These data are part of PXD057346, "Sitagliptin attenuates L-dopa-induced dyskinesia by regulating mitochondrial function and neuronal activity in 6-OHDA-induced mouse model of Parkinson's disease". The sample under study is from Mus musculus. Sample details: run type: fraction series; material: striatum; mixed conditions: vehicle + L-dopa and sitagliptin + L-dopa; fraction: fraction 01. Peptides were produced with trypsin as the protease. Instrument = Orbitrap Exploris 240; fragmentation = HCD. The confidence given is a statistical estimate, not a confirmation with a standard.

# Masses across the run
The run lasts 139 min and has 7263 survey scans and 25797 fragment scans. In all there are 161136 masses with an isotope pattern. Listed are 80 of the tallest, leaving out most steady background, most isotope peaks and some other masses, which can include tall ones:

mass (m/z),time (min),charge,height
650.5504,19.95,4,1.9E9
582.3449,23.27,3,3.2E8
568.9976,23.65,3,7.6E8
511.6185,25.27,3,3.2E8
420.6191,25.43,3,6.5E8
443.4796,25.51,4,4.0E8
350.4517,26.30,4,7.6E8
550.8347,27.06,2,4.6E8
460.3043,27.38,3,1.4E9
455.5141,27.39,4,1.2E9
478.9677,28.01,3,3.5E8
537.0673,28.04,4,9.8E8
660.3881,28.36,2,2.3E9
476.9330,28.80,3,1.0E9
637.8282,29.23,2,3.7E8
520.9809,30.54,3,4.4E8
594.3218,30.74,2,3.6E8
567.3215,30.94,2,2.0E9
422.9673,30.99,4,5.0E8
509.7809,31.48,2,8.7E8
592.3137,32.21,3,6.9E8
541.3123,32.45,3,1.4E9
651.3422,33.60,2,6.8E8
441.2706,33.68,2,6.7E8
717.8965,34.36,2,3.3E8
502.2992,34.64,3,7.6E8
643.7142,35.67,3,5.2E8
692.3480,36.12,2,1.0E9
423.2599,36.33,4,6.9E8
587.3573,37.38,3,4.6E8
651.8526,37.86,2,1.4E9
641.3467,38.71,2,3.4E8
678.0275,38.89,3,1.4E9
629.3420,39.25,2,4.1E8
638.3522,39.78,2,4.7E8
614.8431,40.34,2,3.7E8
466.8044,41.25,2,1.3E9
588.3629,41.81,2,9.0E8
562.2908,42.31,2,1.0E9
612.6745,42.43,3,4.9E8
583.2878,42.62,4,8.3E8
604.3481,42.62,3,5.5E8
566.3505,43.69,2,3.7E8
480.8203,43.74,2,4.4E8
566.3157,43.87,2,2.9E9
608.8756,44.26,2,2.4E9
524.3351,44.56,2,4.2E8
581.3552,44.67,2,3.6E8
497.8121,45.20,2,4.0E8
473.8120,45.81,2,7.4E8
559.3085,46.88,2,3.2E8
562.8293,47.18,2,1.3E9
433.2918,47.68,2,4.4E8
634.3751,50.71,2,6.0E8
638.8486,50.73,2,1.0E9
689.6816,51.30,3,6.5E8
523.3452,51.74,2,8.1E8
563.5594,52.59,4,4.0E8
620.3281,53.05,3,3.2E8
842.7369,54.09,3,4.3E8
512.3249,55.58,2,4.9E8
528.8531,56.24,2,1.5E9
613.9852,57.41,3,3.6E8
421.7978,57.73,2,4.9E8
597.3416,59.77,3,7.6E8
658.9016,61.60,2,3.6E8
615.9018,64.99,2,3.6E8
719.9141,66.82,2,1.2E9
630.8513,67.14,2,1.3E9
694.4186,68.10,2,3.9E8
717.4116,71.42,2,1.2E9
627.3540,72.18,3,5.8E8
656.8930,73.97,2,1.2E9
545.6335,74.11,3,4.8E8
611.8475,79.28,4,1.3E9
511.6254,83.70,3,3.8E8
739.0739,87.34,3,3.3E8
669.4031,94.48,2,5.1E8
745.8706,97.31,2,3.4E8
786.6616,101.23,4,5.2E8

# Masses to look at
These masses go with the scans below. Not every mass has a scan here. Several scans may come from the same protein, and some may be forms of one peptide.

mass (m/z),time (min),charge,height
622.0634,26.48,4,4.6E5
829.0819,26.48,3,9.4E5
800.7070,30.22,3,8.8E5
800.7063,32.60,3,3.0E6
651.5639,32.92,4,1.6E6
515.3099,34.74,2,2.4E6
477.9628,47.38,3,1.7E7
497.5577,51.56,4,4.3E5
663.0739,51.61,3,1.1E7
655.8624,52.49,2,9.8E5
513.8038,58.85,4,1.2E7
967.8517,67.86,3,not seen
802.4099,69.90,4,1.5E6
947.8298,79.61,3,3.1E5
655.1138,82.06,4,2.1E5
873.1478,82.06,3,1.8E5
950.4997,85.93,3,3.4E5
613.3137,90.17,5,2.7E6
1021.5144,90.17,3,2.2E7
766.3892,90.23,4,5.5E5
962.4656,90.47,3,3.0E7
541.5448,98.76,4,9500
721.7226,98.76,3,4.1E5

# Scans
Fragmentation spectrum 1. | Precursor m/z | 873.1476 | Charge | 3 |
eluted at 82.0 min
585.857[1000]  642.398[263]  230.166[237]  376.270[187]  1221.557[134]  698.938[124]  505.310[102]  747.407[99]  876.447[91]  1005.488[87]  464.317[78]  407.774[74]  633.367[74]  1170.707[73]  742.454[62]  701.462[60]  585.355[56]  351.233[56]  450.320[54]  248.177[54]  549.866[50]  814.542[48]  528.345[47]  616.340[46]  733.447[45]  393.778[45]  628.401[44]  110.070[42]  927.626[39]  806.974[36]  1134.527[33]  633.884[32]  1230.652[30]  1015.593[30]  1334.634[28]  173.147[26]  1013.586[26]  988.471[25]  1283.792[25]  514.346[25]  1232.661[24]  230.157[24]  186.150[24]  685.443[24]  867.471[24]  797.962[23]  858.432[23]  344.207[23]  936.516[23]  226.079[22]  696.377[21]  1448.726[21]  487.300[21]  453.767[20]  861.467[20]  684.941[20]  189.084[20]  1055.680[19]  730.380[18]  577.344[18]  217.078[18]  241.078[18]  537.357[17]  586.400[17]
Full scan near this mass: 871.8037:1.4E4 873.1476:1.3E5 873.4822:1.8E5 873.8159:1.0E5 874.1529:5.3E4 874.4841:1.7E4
Candidate: [TMT6plex]-NK[TMT6plex]LLQDLLSEEENQEK[TMT6plex] (prob. 0.99)
Protein: Serine/threonine-protein kinase BRSK2 (Brsk2, Q69Z98)
Peak labels:
376.270 y1
505.310 y2
633.367 y3
747.407 y4
876.447 y5
1005.488 y6
1134.527 y7
1221.557 y8
1334.634 y9
344.207 b1
701.462 b2
351.233 b2(2+)
814.542 b3
407.774 b3(2+)
927.626 b4
464.317 b4(2+)
1055.680 b5
528.345 b5(2+)
1170.707 b6
585.857 b6(2+)
1283.792 b7
642.398 b7(2+)
698.938 b8(2+)
742.454 b9(2+)
806.974 b10(2+)
487.300 y2-H2O
616.340 y3-NH3
730.380 y4-NH3
858.432 y5-H2O
988.471 y6-NH3
577.344 b6-NH3(2+)
633.884 b7-NH3(2+)
733.447 b9-H2O(2+)
797.962 b10-H2O(2+)
867.471 p-NH3(3+)
189.084 internal SE-CO
217.078 internal SE
230.166 whole tag

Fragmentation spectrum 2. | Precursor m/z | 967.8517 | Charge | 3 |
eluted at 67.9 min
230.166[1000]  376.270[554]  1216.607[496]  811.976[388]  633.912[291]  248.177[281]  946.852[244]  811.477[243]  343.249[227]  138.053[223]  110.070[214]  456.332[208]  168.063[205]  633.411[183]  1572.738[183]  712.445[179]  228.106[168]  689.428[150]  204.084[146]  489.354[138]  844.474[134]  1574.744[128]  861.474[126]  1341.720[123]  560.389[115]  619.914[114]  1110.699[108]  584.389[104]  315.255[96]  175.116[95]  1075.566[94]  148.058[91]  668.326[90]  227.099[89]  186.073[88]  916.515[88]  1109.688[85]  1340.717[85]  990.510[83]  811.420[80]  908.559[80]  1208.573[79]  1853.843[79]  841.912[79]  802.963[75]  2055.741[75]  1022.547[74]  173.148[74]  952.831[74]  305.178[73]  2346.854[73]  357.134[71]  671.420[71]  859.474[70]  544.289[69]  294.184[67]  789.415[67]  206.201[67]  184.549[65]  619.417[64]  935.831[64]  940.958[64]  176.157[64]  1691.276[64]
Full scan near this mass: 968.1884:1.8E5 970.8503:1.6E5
Candidate: [TMT6plex]-LLQQM[Oxidation]LK[TMT6plex]PGSDPEEGDEALK[TMT6plex] (prob. 0.99)
Protein: Inositol 1,4,5-trisphosphate-gated calcium channel ITPR2 (Itpr2, Q9Z329)
Peak labels:
376.270 y1
489.354 y2
560.389 y3
689.428 y4
861.474 y6
990.510 y7
1216.607 y9
1572.738 y13
343.249 b1
456.332 b2
584.389 b3
712.445 b4
859.474 b5
671.420 y4-H2O
908.559 b6-CH4SO
315.255 a1
357.134 internal PGSD
230.166 whole tag

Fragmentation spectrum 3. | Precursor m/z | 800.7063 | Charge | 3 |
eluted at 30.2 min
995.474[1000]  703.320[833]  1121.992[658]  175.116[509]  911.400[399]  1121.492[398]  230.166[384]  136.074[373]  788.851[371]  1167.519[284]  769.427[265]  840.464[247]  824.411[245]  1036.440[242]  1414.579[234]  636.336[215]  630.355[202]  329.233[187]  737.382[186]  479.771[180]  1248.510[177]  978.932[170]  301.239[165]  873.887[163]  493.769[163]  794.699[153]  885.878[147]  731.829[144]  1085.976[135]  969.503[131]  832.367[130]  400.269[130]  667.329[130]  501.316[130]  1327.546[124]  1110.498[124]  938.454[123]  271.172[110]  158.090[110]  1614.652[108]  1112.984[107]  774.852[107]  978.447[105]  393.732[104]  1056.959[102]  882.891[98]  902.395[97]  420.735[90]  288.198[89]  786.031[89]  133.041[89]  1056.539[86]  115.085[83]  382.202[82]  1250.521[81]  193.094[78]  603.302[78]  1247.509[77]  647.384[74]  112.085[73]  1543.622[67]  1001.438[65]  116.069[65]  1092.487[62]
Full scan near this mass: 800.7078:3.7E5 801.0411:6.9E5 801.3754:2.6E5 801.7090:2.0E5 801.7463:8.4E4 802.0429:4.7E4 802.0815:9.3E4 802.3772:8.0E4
Candidate: [TMT6plex]-VATERAESC[Carbamidomethyl]GN[Deamidated]GNSTGYQIR (prob. 0.99)
Protein: ATP-dependent DNA/RNA helicase DHX36 (Dhx36, Q8VHK9)
Peak labels:
175.116 y1
288.198 y2
636.336 y5
737.382 y6
824.411 y7
938.454 y8
995.474 y9
1110.498 y10
1167.519 y11
1327.546 y12
1414.579 y13
1543.622 y14
1614.652 y15
885.878 y16(2+)
1036.440 y19(2+)
329.233 b1
400.269 b2
501.316 b3
630.355 b4
393.732 b5(2+)
493.769 b7(2+)
703.320 b11(2+)
731.829 b12(2+)
788.851 b13(2+)
832.367 b14(2+)
882.891 b15(2+)
911.400 b16(2+)
1056.959 b18(2+)
158.090 y1-NH3
271.172 y2-NH3
978.447 y9-NH3
1092.487 y10-H2O
769.427 b5-NH3
840.464 b6-NH3
420.735 b6-NH3(2+)
969.503 b7-NH3
1056.539 b8-NH3
873.887 b15-H2O(2+)
902.395 b16-H2O(2+)
301.239 a1
794.699 p-H2O(3+)
112.085 imm. R-NH3
133.041 imm. C(cam)
136.074 imm. Y
230.166 whole tag

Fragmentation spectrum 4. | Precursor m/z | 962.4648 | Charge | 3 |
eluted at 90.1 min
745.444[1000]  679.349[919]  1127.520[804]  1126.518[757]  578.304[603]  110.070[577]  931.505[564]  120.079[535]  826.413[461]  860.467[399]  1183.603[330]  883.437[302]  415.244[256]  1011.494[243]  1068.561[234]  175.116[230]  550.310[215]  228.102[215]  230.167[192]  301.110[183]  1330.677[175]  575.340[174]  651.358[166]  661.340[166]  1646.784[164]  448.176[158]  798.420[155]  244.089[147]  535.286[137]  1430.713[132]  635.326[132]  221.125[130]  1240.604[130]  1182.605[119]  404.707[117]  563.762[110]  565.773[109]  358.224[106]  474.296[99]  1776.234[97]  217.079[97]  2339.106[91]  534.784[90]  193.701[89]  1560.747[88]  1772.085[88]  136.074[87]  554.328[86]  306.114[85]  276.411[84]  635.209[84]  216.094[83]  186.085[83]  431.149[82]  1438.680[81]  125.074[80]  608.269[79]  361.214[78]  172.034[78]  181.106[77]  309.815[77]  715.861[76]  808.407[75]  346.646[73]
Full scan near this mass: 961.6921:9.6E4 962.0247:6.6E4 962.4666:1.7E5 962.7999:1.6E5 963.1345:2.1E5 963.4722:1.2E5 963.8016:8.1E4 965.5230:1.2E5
Candidate: not identified

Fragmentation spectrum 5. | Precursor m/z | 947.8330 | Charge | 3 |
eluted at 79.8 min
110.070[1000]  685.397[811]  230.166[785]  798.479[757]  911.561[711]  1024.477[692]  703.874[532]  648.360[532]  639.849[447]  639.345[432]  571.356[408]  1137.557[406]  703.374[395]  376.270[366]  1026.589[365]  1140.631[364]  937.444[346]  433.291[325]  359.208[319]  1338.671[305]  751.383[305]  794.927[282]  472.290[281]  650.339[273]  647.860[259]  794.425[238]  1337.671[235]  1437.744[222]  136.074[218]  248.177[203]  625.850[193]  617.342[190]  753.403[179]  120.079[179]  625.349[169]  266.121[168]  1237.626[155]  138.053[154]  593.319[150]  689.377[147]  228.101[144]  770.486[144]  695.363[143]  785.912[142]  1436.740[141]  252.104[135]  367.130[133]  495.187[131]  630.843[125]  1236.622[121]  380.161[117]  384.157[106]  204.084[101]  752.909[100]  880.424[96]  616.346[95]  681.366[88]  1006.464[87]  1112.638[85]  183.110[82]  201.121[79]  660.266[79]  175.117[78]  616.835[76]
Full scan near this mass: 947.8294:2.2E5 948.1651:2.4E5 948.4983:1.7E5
Candidate: [TMT6plex]-ELVNLIN[Deamidated]NHQVTVISGETGC[Carbamidomethyl]GK[TMT6plex] (prob. 0.95)
Protein: ATP-dependent DNA/RNA helicase DHX36 (Dhx36, Q8VHK9)
Peak labels:
376.270 y1
433.291 y2
593.319 y3
650.339 y4
751.383 y5
880.424 y6
937.444 y7
1024.477 y8
1137.557 y9
1236.622 y10
1337.671 y11
1436.740 y12
359.208 b1
472.290 b2
571.356 b3
685.397 b4
798.479 b5
911.561 b6
1026.589 b7
1140.631 b8
639.345 b9(2+)
703.374 b10(2+)
752.909 b11(2+)
1006.464 y8-H2O
794.425 b12-H2O(2+)
770.486 a5
1112.638 a8
183.110 internal VT-H2O
201.121 internal VT
252.104 internal NH
266.121 internal HQ
367.130 internal N[Deamidated]NH
380.161 internal NHQ
495.187 internal N[Deamidated]NHQ
110.070 imm. H
230.166 whole tag
639.849 b9(2+) 13C
703.874 b10(2+) 13C
794.927 b12-H2O(2+) 13C
1237.626 y10 13C
1338.671 y11 13C
1437.744 y12 13C

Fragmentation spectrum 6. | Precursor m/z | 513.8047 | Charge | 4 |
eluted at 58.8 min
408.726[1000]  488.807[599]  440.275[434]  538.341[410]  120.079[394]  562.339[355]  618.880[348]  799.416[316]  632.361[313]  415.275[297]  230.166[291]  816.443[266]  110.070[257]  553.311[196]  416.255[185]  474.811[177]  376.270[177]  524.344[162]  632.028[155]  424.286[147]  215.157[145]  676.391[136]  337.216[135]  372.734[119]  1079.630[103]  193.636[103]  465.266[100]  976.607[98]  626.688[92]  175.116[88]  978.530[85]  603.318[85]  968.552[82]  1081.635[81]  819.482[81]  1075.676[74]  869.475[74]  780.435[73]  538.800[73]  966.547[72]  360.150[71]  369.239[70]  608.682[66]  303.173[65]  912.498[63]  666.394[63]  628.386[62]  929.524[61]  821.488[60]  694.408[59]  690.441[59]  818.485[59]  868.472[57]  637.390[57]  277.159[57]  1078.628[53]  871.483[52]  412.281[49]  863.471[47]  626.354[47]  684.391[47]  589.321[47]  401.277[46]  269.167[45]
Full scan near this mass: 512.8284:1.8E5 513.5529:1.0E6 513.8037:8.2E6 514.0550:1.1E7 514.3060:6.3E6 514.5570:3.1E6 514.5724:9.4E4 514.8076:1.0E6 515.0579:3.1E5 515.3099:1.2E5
Candidate: [TMT6plex]-RAPFDLFENK[TMT6plex]K[TMT6plex] (prob. 0.99)
Protein: Heat shock protein HSP 90-beta (Hsp90ab1, P11499)
Peak labels:
376.270 y1
424.286 y3(2+)
976.607 y4
488.807 y4(2+)
562.339 y5(2+)
618.880 y6(2+)
676.391 y7(2+)
193.636 b1(2+)
816.443 b5
408.726 b5(2+)
929.524 b6
465.266 b6(2+)
538.800 b7(2+)
603.318 b8(2+)
440.275 b2-NH3
269.167 b3-NH3(2+)
684.391 b4-NH3
799.416 b5-NH3
912.498 b6-NH3
360.150 internal PFD
120.079 imm. F
230.166 whole tag

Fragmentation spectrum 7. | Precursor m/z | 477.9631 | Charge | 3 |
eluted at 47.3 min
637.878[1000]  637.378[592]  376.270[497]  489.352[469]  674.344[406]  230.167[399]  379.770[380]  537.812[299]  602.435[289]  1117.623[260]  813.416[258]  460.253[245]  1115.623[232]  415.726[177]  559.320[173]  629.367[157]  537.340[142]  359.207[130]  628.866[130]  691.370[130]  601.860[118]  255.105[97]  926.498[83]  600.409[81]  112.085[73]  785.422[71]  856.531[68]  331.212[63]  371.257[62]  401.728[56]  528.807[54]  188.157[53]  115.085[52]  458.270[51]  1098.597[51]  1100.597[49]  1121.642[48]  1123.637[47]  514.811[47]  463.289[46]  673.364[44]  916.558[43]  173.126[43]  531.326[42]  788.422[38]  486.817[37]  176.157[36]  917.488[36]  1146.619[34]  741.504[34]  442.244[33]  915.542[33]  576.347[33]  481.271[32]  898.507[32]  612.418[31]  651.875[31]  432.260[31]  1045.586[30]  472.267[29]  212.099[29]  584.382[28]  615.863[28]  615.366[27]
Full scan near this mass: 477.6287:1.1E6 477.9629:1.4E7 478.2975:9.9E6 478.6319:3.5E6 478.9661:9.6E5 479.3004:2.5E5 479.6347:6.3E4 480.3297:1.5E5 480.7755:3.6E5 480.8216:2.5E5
Candidate: [TMT6plex]-ETVDRLLK[TMT6plex] (prob. 0.99)
Protein: Gamma-aminobutyric acid receptor subunit beta-1 (Gabrb1, P50571) (or a close relative)
Peak labels:
376.270 y1
489.352 y2
602.435 y3
379.770 y4(2+)
486.817 y6(2+)
537.340 y7(2+)
359.207 b1
460.253 b2
559.320 b3
674.344 b4
415.726 b5(2+)
472.267 b6(2+)
528.807 b7(2+)
741.504 y4-NH3
371.257 y4-NH3(2+)
856.531 y5-NH3
442.244 b2-H2O
813.416 b5-NH3
926.498 b6-NH3
331.212 a1
432.260 a2
531.326 a3
112.085 imm. R-NH3
230.167 whole tag

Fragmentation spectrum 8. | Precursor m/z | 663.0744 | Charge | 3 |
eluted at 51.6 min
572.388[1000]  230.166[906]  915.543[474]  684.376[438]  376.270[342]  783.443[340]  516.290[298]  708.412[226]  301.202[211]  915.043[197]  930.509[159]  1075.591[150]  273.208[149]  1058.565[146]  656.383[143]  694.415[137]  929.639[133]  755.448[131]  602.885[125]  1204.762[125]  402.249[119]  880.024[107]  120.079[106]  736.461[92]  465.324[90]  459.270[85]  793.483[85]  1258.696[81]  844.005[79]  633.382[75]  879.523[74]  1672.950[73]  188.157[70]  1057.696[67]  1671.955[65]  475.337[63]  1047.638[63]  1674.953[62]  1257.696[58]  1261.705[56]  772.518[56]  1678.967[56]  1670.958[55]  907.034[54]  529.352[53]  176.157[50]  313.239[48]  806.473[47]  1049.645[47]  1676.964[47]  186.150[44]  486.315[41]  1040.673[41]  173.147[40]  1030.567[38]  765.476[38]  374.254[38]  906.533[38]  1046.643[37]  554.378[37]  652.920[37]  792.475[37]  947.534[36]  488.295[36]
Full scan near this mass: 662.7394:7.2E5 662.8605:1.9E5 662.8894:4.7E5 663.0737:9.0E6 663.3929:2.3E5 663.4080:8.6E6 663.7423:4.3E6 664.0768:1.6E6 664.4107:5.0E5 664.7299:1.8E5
Candidate: [TMT6plex]-ATGGPAVFQK[TMT6plex]PVK[TMT6plex] (prob. 0.99)
Protein: Serine/threonine-protein kinase BRSK2 (Brsk2, Q69Z98)
Peak labels:
376.270 y1
475.337 y2
572.388 y3
929.639 y4
465.324 y4(2+)
1057.696 y5
529.352 y5(2+)
1204.762 y6
602.885 y6(2+)
736.461 y9(2+)
793.483 y11(2+)
844.005 y12(2+)
301.202 b1
402.249 b2
459.270 b3
516.290 b4
684.376 b6
783.443 b7
930.509 b8
1058.565 b9
708.412 b10(2+)
806.473 b12(2+)
554.378 y3-H2O
1040.673 y5-NH3
273.208 a1
374.254 a2
488.295 a4
656.383 a6
755.448 a7
1030.567 a9
486.315 internal QK[TMT6plex]
633.382 internal FQK[TMT6plex]
120.079 imm. F
230.166 whole tag

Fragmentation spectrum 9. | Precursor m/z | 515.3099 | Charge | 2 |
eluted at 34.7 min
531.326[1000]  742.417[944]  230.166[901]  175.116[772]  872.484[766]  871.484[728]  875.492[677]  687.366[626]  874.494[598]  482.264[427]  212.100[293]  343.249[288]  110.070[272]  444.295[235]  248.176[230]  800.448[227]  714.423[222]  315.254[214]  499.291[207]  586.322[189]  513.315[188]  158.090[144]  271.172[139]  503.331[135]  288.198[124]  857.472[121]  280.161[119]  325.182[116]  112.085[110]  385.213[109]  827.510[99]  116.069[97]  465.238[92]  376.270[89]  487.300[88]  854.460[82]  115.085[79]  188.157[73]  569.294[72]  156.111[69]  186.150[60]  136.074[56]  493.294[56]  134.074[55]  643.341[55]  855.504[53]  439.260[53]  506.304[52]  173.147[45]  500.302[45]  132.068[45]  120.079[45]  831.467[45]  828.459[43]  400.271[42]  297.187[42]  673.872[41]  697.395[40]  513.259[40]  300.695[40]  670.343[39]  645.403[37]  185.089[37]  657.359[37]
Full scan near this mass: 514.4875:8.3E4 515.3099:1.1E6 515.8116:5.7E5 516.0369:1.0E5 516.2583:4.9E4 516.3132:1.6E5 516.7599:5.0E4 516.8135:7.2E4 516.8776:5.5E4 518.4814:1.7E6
Candidate: [TMT6plex]-ITSPNIR (prob. 0.98)
Protein: Transcription factor 20 (Tcf20, Q9EPQ8)
Peak labels:
175.116 y1
288.198 y2
499.291 y4
586.322 y5
687.366 y6
343.249 b1
444.295 b2
531.326 b3
742.417 b5
855.504 b6
158.090 y1-NH3
271.172 y2-NH3
385.213 y3-NH3
482.264 y4-NH3
569.294 y5-NH3
670.343 y6-NH3
513.315 b3-H2O
315.254 a1
503.331 a3
714.423 a5
827.510 a6
506.304 p-H2O(2+)
185.089 internal SP
212.100 internal PN
325.182 internal PNI
112.085 imm. R-NH3
230.166 whole tag

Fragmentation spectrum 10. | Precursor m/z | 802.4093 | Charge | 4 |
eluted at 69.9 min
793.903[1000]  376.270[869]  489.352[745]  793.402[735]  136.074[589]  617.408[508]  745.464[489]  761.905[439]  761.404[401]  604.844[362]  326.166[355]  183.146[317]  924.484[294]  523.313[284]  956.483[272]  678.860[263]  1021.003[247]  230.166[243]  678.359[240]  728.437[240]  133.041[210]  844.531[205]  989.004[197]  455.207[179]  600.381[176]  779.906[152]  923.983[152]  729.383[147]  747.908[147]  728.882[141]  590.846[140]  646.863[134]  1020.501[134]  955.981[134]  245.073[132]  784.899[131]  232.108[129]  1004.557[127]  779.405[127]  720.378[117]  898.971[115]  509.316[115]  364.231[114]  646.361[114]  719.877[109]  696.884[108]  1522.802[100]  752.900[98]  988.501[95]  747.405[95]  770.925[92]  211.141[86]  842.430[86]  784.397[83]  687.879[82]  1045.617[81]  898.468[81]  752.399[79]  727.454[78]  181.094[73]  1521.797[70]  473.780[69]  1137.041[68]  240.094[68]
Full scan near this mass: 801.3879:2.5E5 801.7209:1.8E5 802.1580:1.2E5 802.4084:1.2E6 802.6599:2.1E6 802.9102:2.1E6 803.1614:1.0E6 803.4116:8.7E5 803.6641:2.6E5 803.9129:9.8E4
Candidate: [TMT6plex]-KRGFEVVYM[Oxidation]TEPIDEYC[Carbamidomethyl]VQQLK[TMT6plex] (prob. 0.70); else K[TMT6plex]RGFEVVYM[Oxidation]TEPIDEYC[Carbamidomethyl]VQQLK[TMT6plex] (prob. 0.30)
Protein: Heat shock protein HSP 90-beta (Hsp90ab1, P11499)
Peak labels (first sequence):
376.270 y1
489.352 y2
617.408 y3
745.464 y4
844.531 y5
1004.557 y6
473.780 b6(2+)
1045.617 b7
523.313 b7(2+)
604.844 b8(2+)
678.359 b9(2+)
728.882 b10(2+)
793.402 b11(2+)
898.468 b13(2+)
955.981 b14(2+)
1020.501 b15(2+)
600.381 y3-NH3
727.454 y4-H2O
728.437 y4-NH3
719.877 b10-H2O(2+)
1521.797 b11-CH4SO
784.397 b11-H2O(2+)
183.146 internal PI-CO
211.141 internal PI
245.073 internal DE
326.166 internal PID
455.207 internal EPID
133.041 imm. C(cam)
136.074 imm. Y
230.166 whole tag
678.860 b9(2+) 13C
720.378 b10-H2O(2+) 13C
729.383 b10(2+) 13C
784.899 b11-H2O(2+) 13C
793.903 b11(2+) 13C
898.971 b13(2+) 13C
956.483 b14(2+) 13C
1021.003 b15(2+) 13C
1522.802 b11-CH4SO 13C

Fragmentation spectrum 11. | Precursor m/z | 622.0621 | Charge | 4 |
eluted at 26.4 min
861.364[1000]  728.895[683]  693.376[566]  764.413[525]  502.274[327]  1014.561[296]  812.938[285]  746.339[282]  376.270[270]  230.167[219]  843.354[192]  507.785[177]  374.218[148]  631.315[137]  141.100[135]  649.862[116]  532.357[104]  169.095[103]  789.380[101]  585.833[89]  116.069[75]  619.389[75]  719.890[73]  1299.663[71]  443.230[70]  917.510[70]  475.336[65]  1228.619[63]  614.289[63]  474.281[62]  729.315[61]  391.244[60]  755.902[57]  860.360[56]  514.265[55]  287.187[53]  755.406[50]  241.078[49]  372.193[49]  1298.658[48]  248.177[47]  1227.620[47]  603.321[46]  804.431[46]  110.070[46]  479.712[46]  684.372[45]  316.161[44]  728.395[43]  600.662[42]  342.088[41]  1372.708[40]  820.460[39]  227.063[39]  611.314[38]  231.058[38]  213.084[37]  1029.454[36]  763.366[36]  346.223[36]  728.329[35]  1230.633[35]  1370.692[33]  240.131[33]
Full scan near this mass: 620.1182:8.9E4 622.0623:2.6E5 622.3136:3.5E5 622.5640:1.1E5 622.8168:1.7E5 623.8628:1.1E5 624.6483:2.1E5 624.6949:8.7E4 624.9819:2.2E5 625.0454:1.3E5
Candidate: [TMT6plex]-GSQEDDPAASQRPPSNSGVK[TMT6plex] (prob. 0.99)
Protein: Transcription factor 20 (Tcf20, Q9EPQ8)
Peak labels:
376.270 y1
475.336 y2
532.357 y3
619.389 y4
820.460 y6
917.510 y7
1014.561 y8
507.785 y8(2+)
585.833 y9(2+)
649.862 y10(2+)
693.376 y11(2+)
728.895 y12(2+)
764.413 y13(2+)
812.938 y14(2+)
287.187 b1
374.218 b2
502.274 b3
631.315 b4
746.339 b5
861.364 b6
1029.454 b8
684.372 y11-H2O(2+)
719.890 y12-H2O(2+)
755.406 y13-H2O(2+)
755.902 y13-NH3(2+)
804.431 y14-NH3(2+)
614.289 b4-NH3
728.329 b5-H2O
729.315 b5-NH3
843.354 b6-H2O
346.223 a2
474.281 a3
603.321 a4
141.100 internal PA-CO
169.095 internal PA
213.084 internal DP
231.058 internal DD
240.131 internal PAA
372.193 internal SQR
443.230 internal ASQR
611.314 internal PAASQR
230.167 whole tag

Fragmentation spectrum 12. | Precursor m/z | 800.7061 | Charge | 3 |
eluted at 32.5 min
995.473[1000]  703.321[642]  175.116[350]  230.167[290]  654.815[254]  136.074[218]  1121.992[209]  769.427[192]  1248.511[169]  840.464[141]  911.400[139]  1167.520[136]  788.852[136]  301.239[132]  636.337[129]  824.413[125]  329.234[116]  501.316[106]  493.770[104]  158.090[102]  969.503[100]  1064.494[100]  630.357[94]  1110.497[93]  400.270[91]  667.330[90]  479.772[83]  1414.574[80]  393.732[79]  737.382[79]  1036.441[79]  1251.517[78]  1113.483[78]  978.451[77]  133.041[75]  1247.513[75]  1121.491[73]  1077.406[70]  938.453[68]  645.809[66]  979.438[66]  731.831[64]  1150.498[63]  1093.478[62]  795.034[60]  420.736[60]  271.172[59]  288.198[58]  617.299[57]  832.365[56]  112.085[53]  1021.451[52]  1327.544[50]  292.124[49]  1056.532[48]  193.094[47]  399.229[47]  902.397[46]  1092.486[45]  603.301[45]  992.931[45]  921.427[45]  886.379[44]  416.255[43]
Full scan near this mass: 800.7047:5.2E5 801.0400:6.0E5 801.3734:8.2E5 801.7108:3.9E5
Same precursor as scan 3, but 2 min later. The peaks in common include scan 3's y7, y8, y9, y10, y11, y12, y13 and y19(2+).
Candidate: [TMT6plex]-VATERAESC[Carbamidomethyl]GN[Deamidated]GNSTGYQIR (prob. 0.99)
Protein: ATP-dependent DNA/RNA helicase DHX36 (Dhx36, Q8VHK9)
Peak labels:
175.116 y1
288.198 y2
416.255 y3
636.337 y5
737.382 y6
824.413 y7
938.453 y8
995.473 y9
1110.497 y10
1167.520 y11
1327.544 y12
1414.574 y13
1036.441 y19(2+)
329.234 b1
400.270 b2
501.316 b3
630.357 b4
393.732 b5(2+)
493.770 b7(2+)
617.299 b9(2+)
645.809 b10(2+)
703.321 b11(2+)
731.831 b12(2+)
788.852 b13(2+)
832.365 b14(2+)
911.400 b16(2+)
992.931 b17(2+)
158.090 y1-NH3
271.172 y2-NH3
399.229 y3-NH3
921.427 y8-NH3
978.451 y9-NH3
1092.486 y10-H2O
1093.478 y10-NH3
1150.498 y11-NH3
769.427 b5-NH3
840.464 b6-NH3
420.736 b6-NH3(2+)
969.503 b7-NH3
1056.532 b8-NH3
902.397 b16-H2O(2+)
301.239 a1
795.034 p-NH3(3+)
292.124 internal YQ
112.085 imm. R-NH3
133.041 imm. C(cam)
136.074 imm. Y
230.167 whole tag

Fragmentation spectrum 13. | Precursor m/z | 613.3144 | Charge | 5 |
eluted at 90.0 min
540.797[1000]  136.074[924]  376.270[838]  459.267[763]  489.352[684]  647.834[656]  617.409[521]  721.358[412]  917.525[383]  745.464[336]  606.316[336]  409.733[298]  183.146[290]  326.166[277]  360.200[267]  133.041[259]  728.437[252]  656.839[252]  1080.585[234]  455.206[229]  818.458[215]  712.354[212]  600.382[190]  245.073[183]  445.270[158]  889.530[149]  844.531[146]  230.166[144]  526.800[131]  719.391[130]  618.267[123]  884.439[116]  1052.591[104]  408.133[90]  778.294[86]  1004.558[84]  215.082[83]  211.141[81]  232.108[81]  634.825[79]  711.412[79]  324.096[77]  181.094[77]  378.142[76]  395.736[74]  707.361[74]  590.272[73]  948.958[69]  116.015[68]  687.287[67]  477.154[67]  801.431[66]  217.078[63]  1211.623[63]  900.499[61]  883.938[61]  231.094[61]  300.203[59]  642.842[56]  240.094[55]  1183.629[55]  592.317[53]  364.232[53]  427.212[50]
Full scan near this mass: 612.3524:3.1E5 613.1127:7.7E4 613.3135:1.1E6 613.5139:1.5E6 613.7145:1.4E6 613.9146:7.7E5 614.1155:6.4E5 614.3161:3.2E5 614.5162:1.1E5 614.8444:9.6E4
Candidate: [TMT6plex]-RGFEVVYMTEPIDEYC[Carbamidomethyl]VQQLK[TMT6plex] (prob. 0.99)
Protein: Heat shock protein HSP 90-beta (Hsp90ab1, P11499)
Peak labels:
376.270 y1
489.352 y2
617.409 y3
745.464 y4
844.531 y5
1004.558 y6
719.391 b4
360.200 b4(2+)
818.458 b5
409.733 b5(2+)
917.525 b6
459.267 b6(2+)
1080.585 b7
540.797 b7(2+)
1211.623 b8
606.316 b8(2+)
656.839 b9(2+)
721.358 b10(2+)
883.938 b13(2+)
600.382 y3-NH3
728.437 y4-NH3
801.431 b5-NH3
900.499 b6-NH3
647.834 b9-H2O(2+)
712.354 b10-H2O(2+)
889.530 a6
1052.591 a7
1183.629 a8
183.146 internal PI-CO
211.141 internal PI
217.078 internal DE-CO
231.094 internal TE
245.073 internal DE
324.096 internal YC[Carbamidomethyl]
326.166 internal PID
408.133 internal DEY
455.206 internal EPID
618.267 internal PIDEY
778.294 internal PIDEYC[Carbamidomethyl]
133.041 imm. C(cam)
136.074 imm. Y
230.166 whole tag
884.439 b13(2+) 13C

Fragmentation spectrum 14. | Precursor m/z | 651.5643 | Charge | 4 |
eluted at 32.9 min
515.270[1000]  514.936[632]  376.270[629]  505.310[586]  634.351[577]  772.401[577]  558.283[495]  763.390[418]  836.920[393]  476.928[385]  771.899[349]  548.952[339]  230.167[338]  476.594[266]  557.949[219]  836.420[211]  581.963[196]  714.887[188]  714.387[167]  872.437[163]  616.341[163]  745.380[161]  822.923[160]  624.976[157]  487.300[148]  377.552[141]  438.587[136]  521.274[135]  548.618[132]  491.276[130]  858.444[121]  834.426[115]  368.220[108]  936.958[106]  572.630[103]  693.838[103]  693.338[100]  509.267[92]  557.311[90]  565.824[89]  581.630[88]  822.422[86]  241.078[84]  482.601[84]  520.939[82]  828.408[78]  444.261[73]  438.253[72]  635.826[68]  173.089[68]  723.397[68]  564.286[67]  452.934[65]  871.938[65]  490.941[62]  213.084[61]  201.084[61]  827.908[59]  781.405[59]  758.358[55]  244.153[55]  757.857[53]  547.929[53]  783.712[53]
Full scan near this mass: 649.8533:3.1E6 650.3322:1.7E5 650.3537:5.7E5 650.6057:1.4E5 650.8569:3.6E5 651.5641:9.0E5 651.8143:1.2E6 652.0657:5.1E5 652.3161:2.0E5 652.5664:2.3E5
Candidate: unidentified

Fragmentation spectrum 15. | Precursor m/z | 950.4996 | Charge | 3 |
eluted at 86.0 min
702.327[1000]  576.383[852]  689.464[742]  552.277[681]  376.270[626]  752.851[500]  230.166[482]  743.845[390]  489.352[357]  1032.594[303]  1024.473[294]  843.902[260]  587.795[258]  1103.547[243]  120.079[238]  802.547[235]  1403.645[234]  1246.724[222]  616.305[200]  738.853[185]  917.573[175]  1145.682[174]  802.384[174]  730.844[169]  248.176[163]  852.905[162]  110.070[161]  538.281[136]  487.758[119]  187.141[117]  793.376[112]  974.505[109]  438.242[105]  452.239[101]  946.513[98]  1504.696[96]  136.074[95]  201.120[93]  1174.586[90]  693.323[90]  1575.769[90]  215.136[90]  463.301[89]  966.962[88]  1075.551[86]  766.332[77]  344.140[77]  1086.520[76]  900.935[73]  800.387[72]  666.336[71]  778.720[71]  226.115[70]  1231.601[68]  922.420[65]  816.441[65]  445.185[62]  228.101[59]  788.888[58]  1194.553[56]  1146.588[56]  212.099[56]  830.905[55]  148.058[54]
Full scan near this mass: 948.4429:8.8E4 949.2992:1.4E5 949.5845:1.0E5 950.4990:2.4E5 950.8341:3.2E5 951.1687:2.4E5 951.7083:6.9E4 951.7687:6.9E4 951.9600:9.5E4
Candidate: [TMT6plex]-RSASANSAEAGGDTVTLDDILSLK[TMT6plex] (prob. 0.99)
Protein: Transcription factor 20 (Tcf20, Q9EPQ8)
Peak labels:
376.270 y1
489.352 y2
576.383 y3
689.464 y4
802.547 y5
917.573 y6
1032.594 y7
1145.682 y8
1246.724 y9
816.441 b6
452.239 b7(2+)
974.505 b8
487.758 b8(2+)
1103.547 b9
552.277 b9(2+)
1174.586 b10
587.795 b10(2+)
1231.601 b11
616.305 b11(2+)
1403.645 b13
702.327 b13(2+)
1504.696 b14
752.851 b14(2+)
802.384 b15(2+)
852.905 b16(2+)
966.962 b18(2+)
1024.473 b19(2+)
1086.520 b9-NH3
693.323 b13-H2O(2+)
743.845 b14-H2O(2+)
793.376 b15-H2O(2+)
843.902 b16-H2O(2+)
900.935 b17-NH3(2+)
946.513 a8
1075.551 a9
1146.588 a10
187.141 internal TL-CO
201.120 internal TV
215.136 internal TL
344.140 internal LDD
445.185 internal TLDD
230.166 whole tag

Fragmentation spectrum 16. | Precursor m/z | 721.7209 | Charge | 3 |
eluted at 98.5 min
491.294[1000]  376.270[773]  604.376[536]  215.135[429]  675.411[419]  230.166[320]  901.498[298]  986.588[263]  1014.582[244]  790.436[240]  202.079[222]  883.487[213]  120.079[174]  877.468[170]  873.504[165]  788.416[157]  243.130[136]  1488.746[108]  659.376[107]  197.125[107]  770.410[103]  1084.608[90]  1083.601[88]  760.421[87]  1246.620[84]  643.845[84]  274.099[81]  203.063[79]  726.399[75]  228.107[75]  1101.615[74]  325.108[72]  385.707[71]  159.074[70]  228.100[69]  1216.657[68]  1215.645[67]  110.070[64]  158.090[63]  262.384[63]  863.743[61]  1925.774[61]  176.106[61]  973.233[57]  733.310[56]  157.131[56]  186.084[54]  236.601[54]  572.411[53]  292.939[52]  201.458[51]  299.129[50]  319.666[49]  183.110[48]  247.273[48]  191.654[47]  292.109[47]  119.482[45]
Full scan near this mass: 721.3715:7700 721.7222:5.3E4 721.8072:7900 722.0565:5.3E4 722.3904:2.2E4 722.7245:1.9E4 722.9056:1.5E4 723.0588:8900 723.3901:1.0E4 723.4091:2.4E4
Candidate: EIFLRELISNASDALDK[TMT6plex] (prob. 0.99)
Protein: Heat shock protein HSP 90-beta (Hsp90ab1, P11499) (or a close relative)
Peak labels:
376.270 y1
491.294 y2
604.376 y3
675.411 y4
790.436 y5
877.468 y6
243.130 b2
659.376 b5
788.416 b6
901.498 b7
1014.582 b8
1101.615 b9
1215.645 b10
643.845 b11(2+)
1488.746 b13
770.410 b6-H2O
385.707 b6-H2O(2+)
883.487 b7-H2O
1083.601 b9-H2O
215.135 a2
760.421 a6
873.504 a7
986.588 a8
158.090 internal NA-CO
159.074 internal AS
186.084 internal NA
202.079 internal SN
203.063 internal SD
274.099 internal ASD
120.079 imm. F
230.166 whole tag
1084.608 b9-H2O 13C
1216.657 b10 13C

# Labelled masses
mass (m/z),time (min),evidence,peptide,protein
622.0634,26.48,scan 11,[TMT6plex]-GSQEDDPAASQRPPSNSGVK[TMT6plex],Tcf20
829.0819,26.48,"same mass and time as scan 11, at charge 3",[TMT6plex]-GSQEDDPAASQRPPSNSGVK[TMT6plex],Tcf20
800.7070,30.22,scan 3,[TMT6plex]-VATERAESC[Carbamidomethyl]GN[Deamidated]GNSTGYQIR,Dhx36
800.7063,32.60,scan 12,[TMT6plex]-VATERAESC[Carbamidomethyl]GN[Deamidated]GNSTGYQIR,Dhx36
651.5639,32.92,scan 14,unlabelled,-
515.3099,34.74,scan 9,[TMT6plex]-ITSPNIR,Tcf20
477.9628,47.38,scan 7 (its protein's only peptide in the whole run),[TMT6plex]-ETVDRLLK[TMT6plex],Gabrb1 (or a close relative) (rests on one peptide)
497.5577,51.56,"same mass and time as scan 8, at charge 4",[TMT6plex]-ATGGPAVFQK[TMT6plex]PVK[TMT6plex],Brsk2
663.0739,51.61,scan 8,[TMT6plex]-ATGGPAVFQK[TMT6plex]PVK[TMT6plex],Brsk2
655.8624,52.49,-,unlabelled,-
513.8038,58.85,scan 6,[TMT6plex]-RAPFDLFENK[TMT6plex]K[TMT6plex],Hsp90ab1
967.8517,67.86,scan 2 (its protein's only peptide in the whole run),[TMT6plex]-LLQQM[Oxidation]LK[TMT6plex]PGSDPEEGDEALK[TMT6plex],Itpr2 (rests on one peptide)
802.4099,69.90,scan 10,[TMT6plex]-KRGFEVVYM[Oxidation]TEPIDEYC[Carbamidomethyl]VQQLK[TMT6plex] (site uncertain),Hsp90ab1
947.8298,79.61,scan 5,[TMT6plex]-ELVNLIN[Deamidated]NHQVTVISGETGC[Carbamidomethyl]GK[TMT6plex],Dhx36
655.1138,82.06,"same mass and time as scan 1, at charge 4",[TMT6plex]-NK[TMT6plex]LLQDLLSEEENQEK[TMT6plex],Brsk2
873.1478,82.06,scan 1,[TMT6plex]-NK[TMT6plex]LLQDLLSEEENQEK[TMT6plex],Brsk2
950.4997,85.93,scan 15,[TMT6plex]-RSASANSAEAGGDTVTLDDILSLK[TMT6plex],Tcf20
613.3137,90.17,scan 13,[TMT6plex]-RGFEVVYMTEPIDEYC[Carbamidomethyl]VQQLK[TMT6plex],Hsp90ab1
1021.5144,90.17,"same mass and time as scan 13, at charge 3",[TMT6plex]-RGFEVVYMTEPIDEYC[Carbamidomethyl]VQQLK[TMT6plex],Hsp90ab1
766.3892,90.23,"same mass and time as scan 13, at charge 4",[TMT6plex]-RGFEVVYMTEPIDEYC[Carbamidomethyl]VQQLK[TMT6plex],Hsp90ab1
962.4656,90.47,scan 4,unlabelled,-
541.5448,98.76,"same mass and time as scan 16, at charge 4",EIFLRELISNASDALDK[TMT6plex],Hsp90ab1 (or a close relative)
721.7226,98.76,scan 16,EIFLRELISNASDALDK[TMT6plex],Hsp90ab1 (or a close relative)

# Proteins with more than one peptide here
- Scans 1 and 8: 2 peptides of Serine/threonine-protein kinase BRSK2 (Brsk2, Q69Z98). These scans cover residues 317-332 and 577-589 of its 735 residues.
- Scans 3, 5 and 12: 2 peptides of ATP-dependent DNA/RNA helicase DHX36 (Dhx36, Q8VHK9). These scans cover residues 208-229 and 269-288 of its 1001 residues.
- Scans 6, 10, 13 and 16: 4 peptides of Heat shock protein HSP 90-beta (Hsp90ab1, P11499). These scans cover residues 37-53, 338-348 and 505-526 of its 724 residues. 1 of the peptides could also come from a close relative.
- Scans 9, 11 and 15: 3 peptides of Transcription factor 20 (Tcf20, Q9EPQ8). These scans cover residues 655-674 and 1387-1417 of its 1987 residues.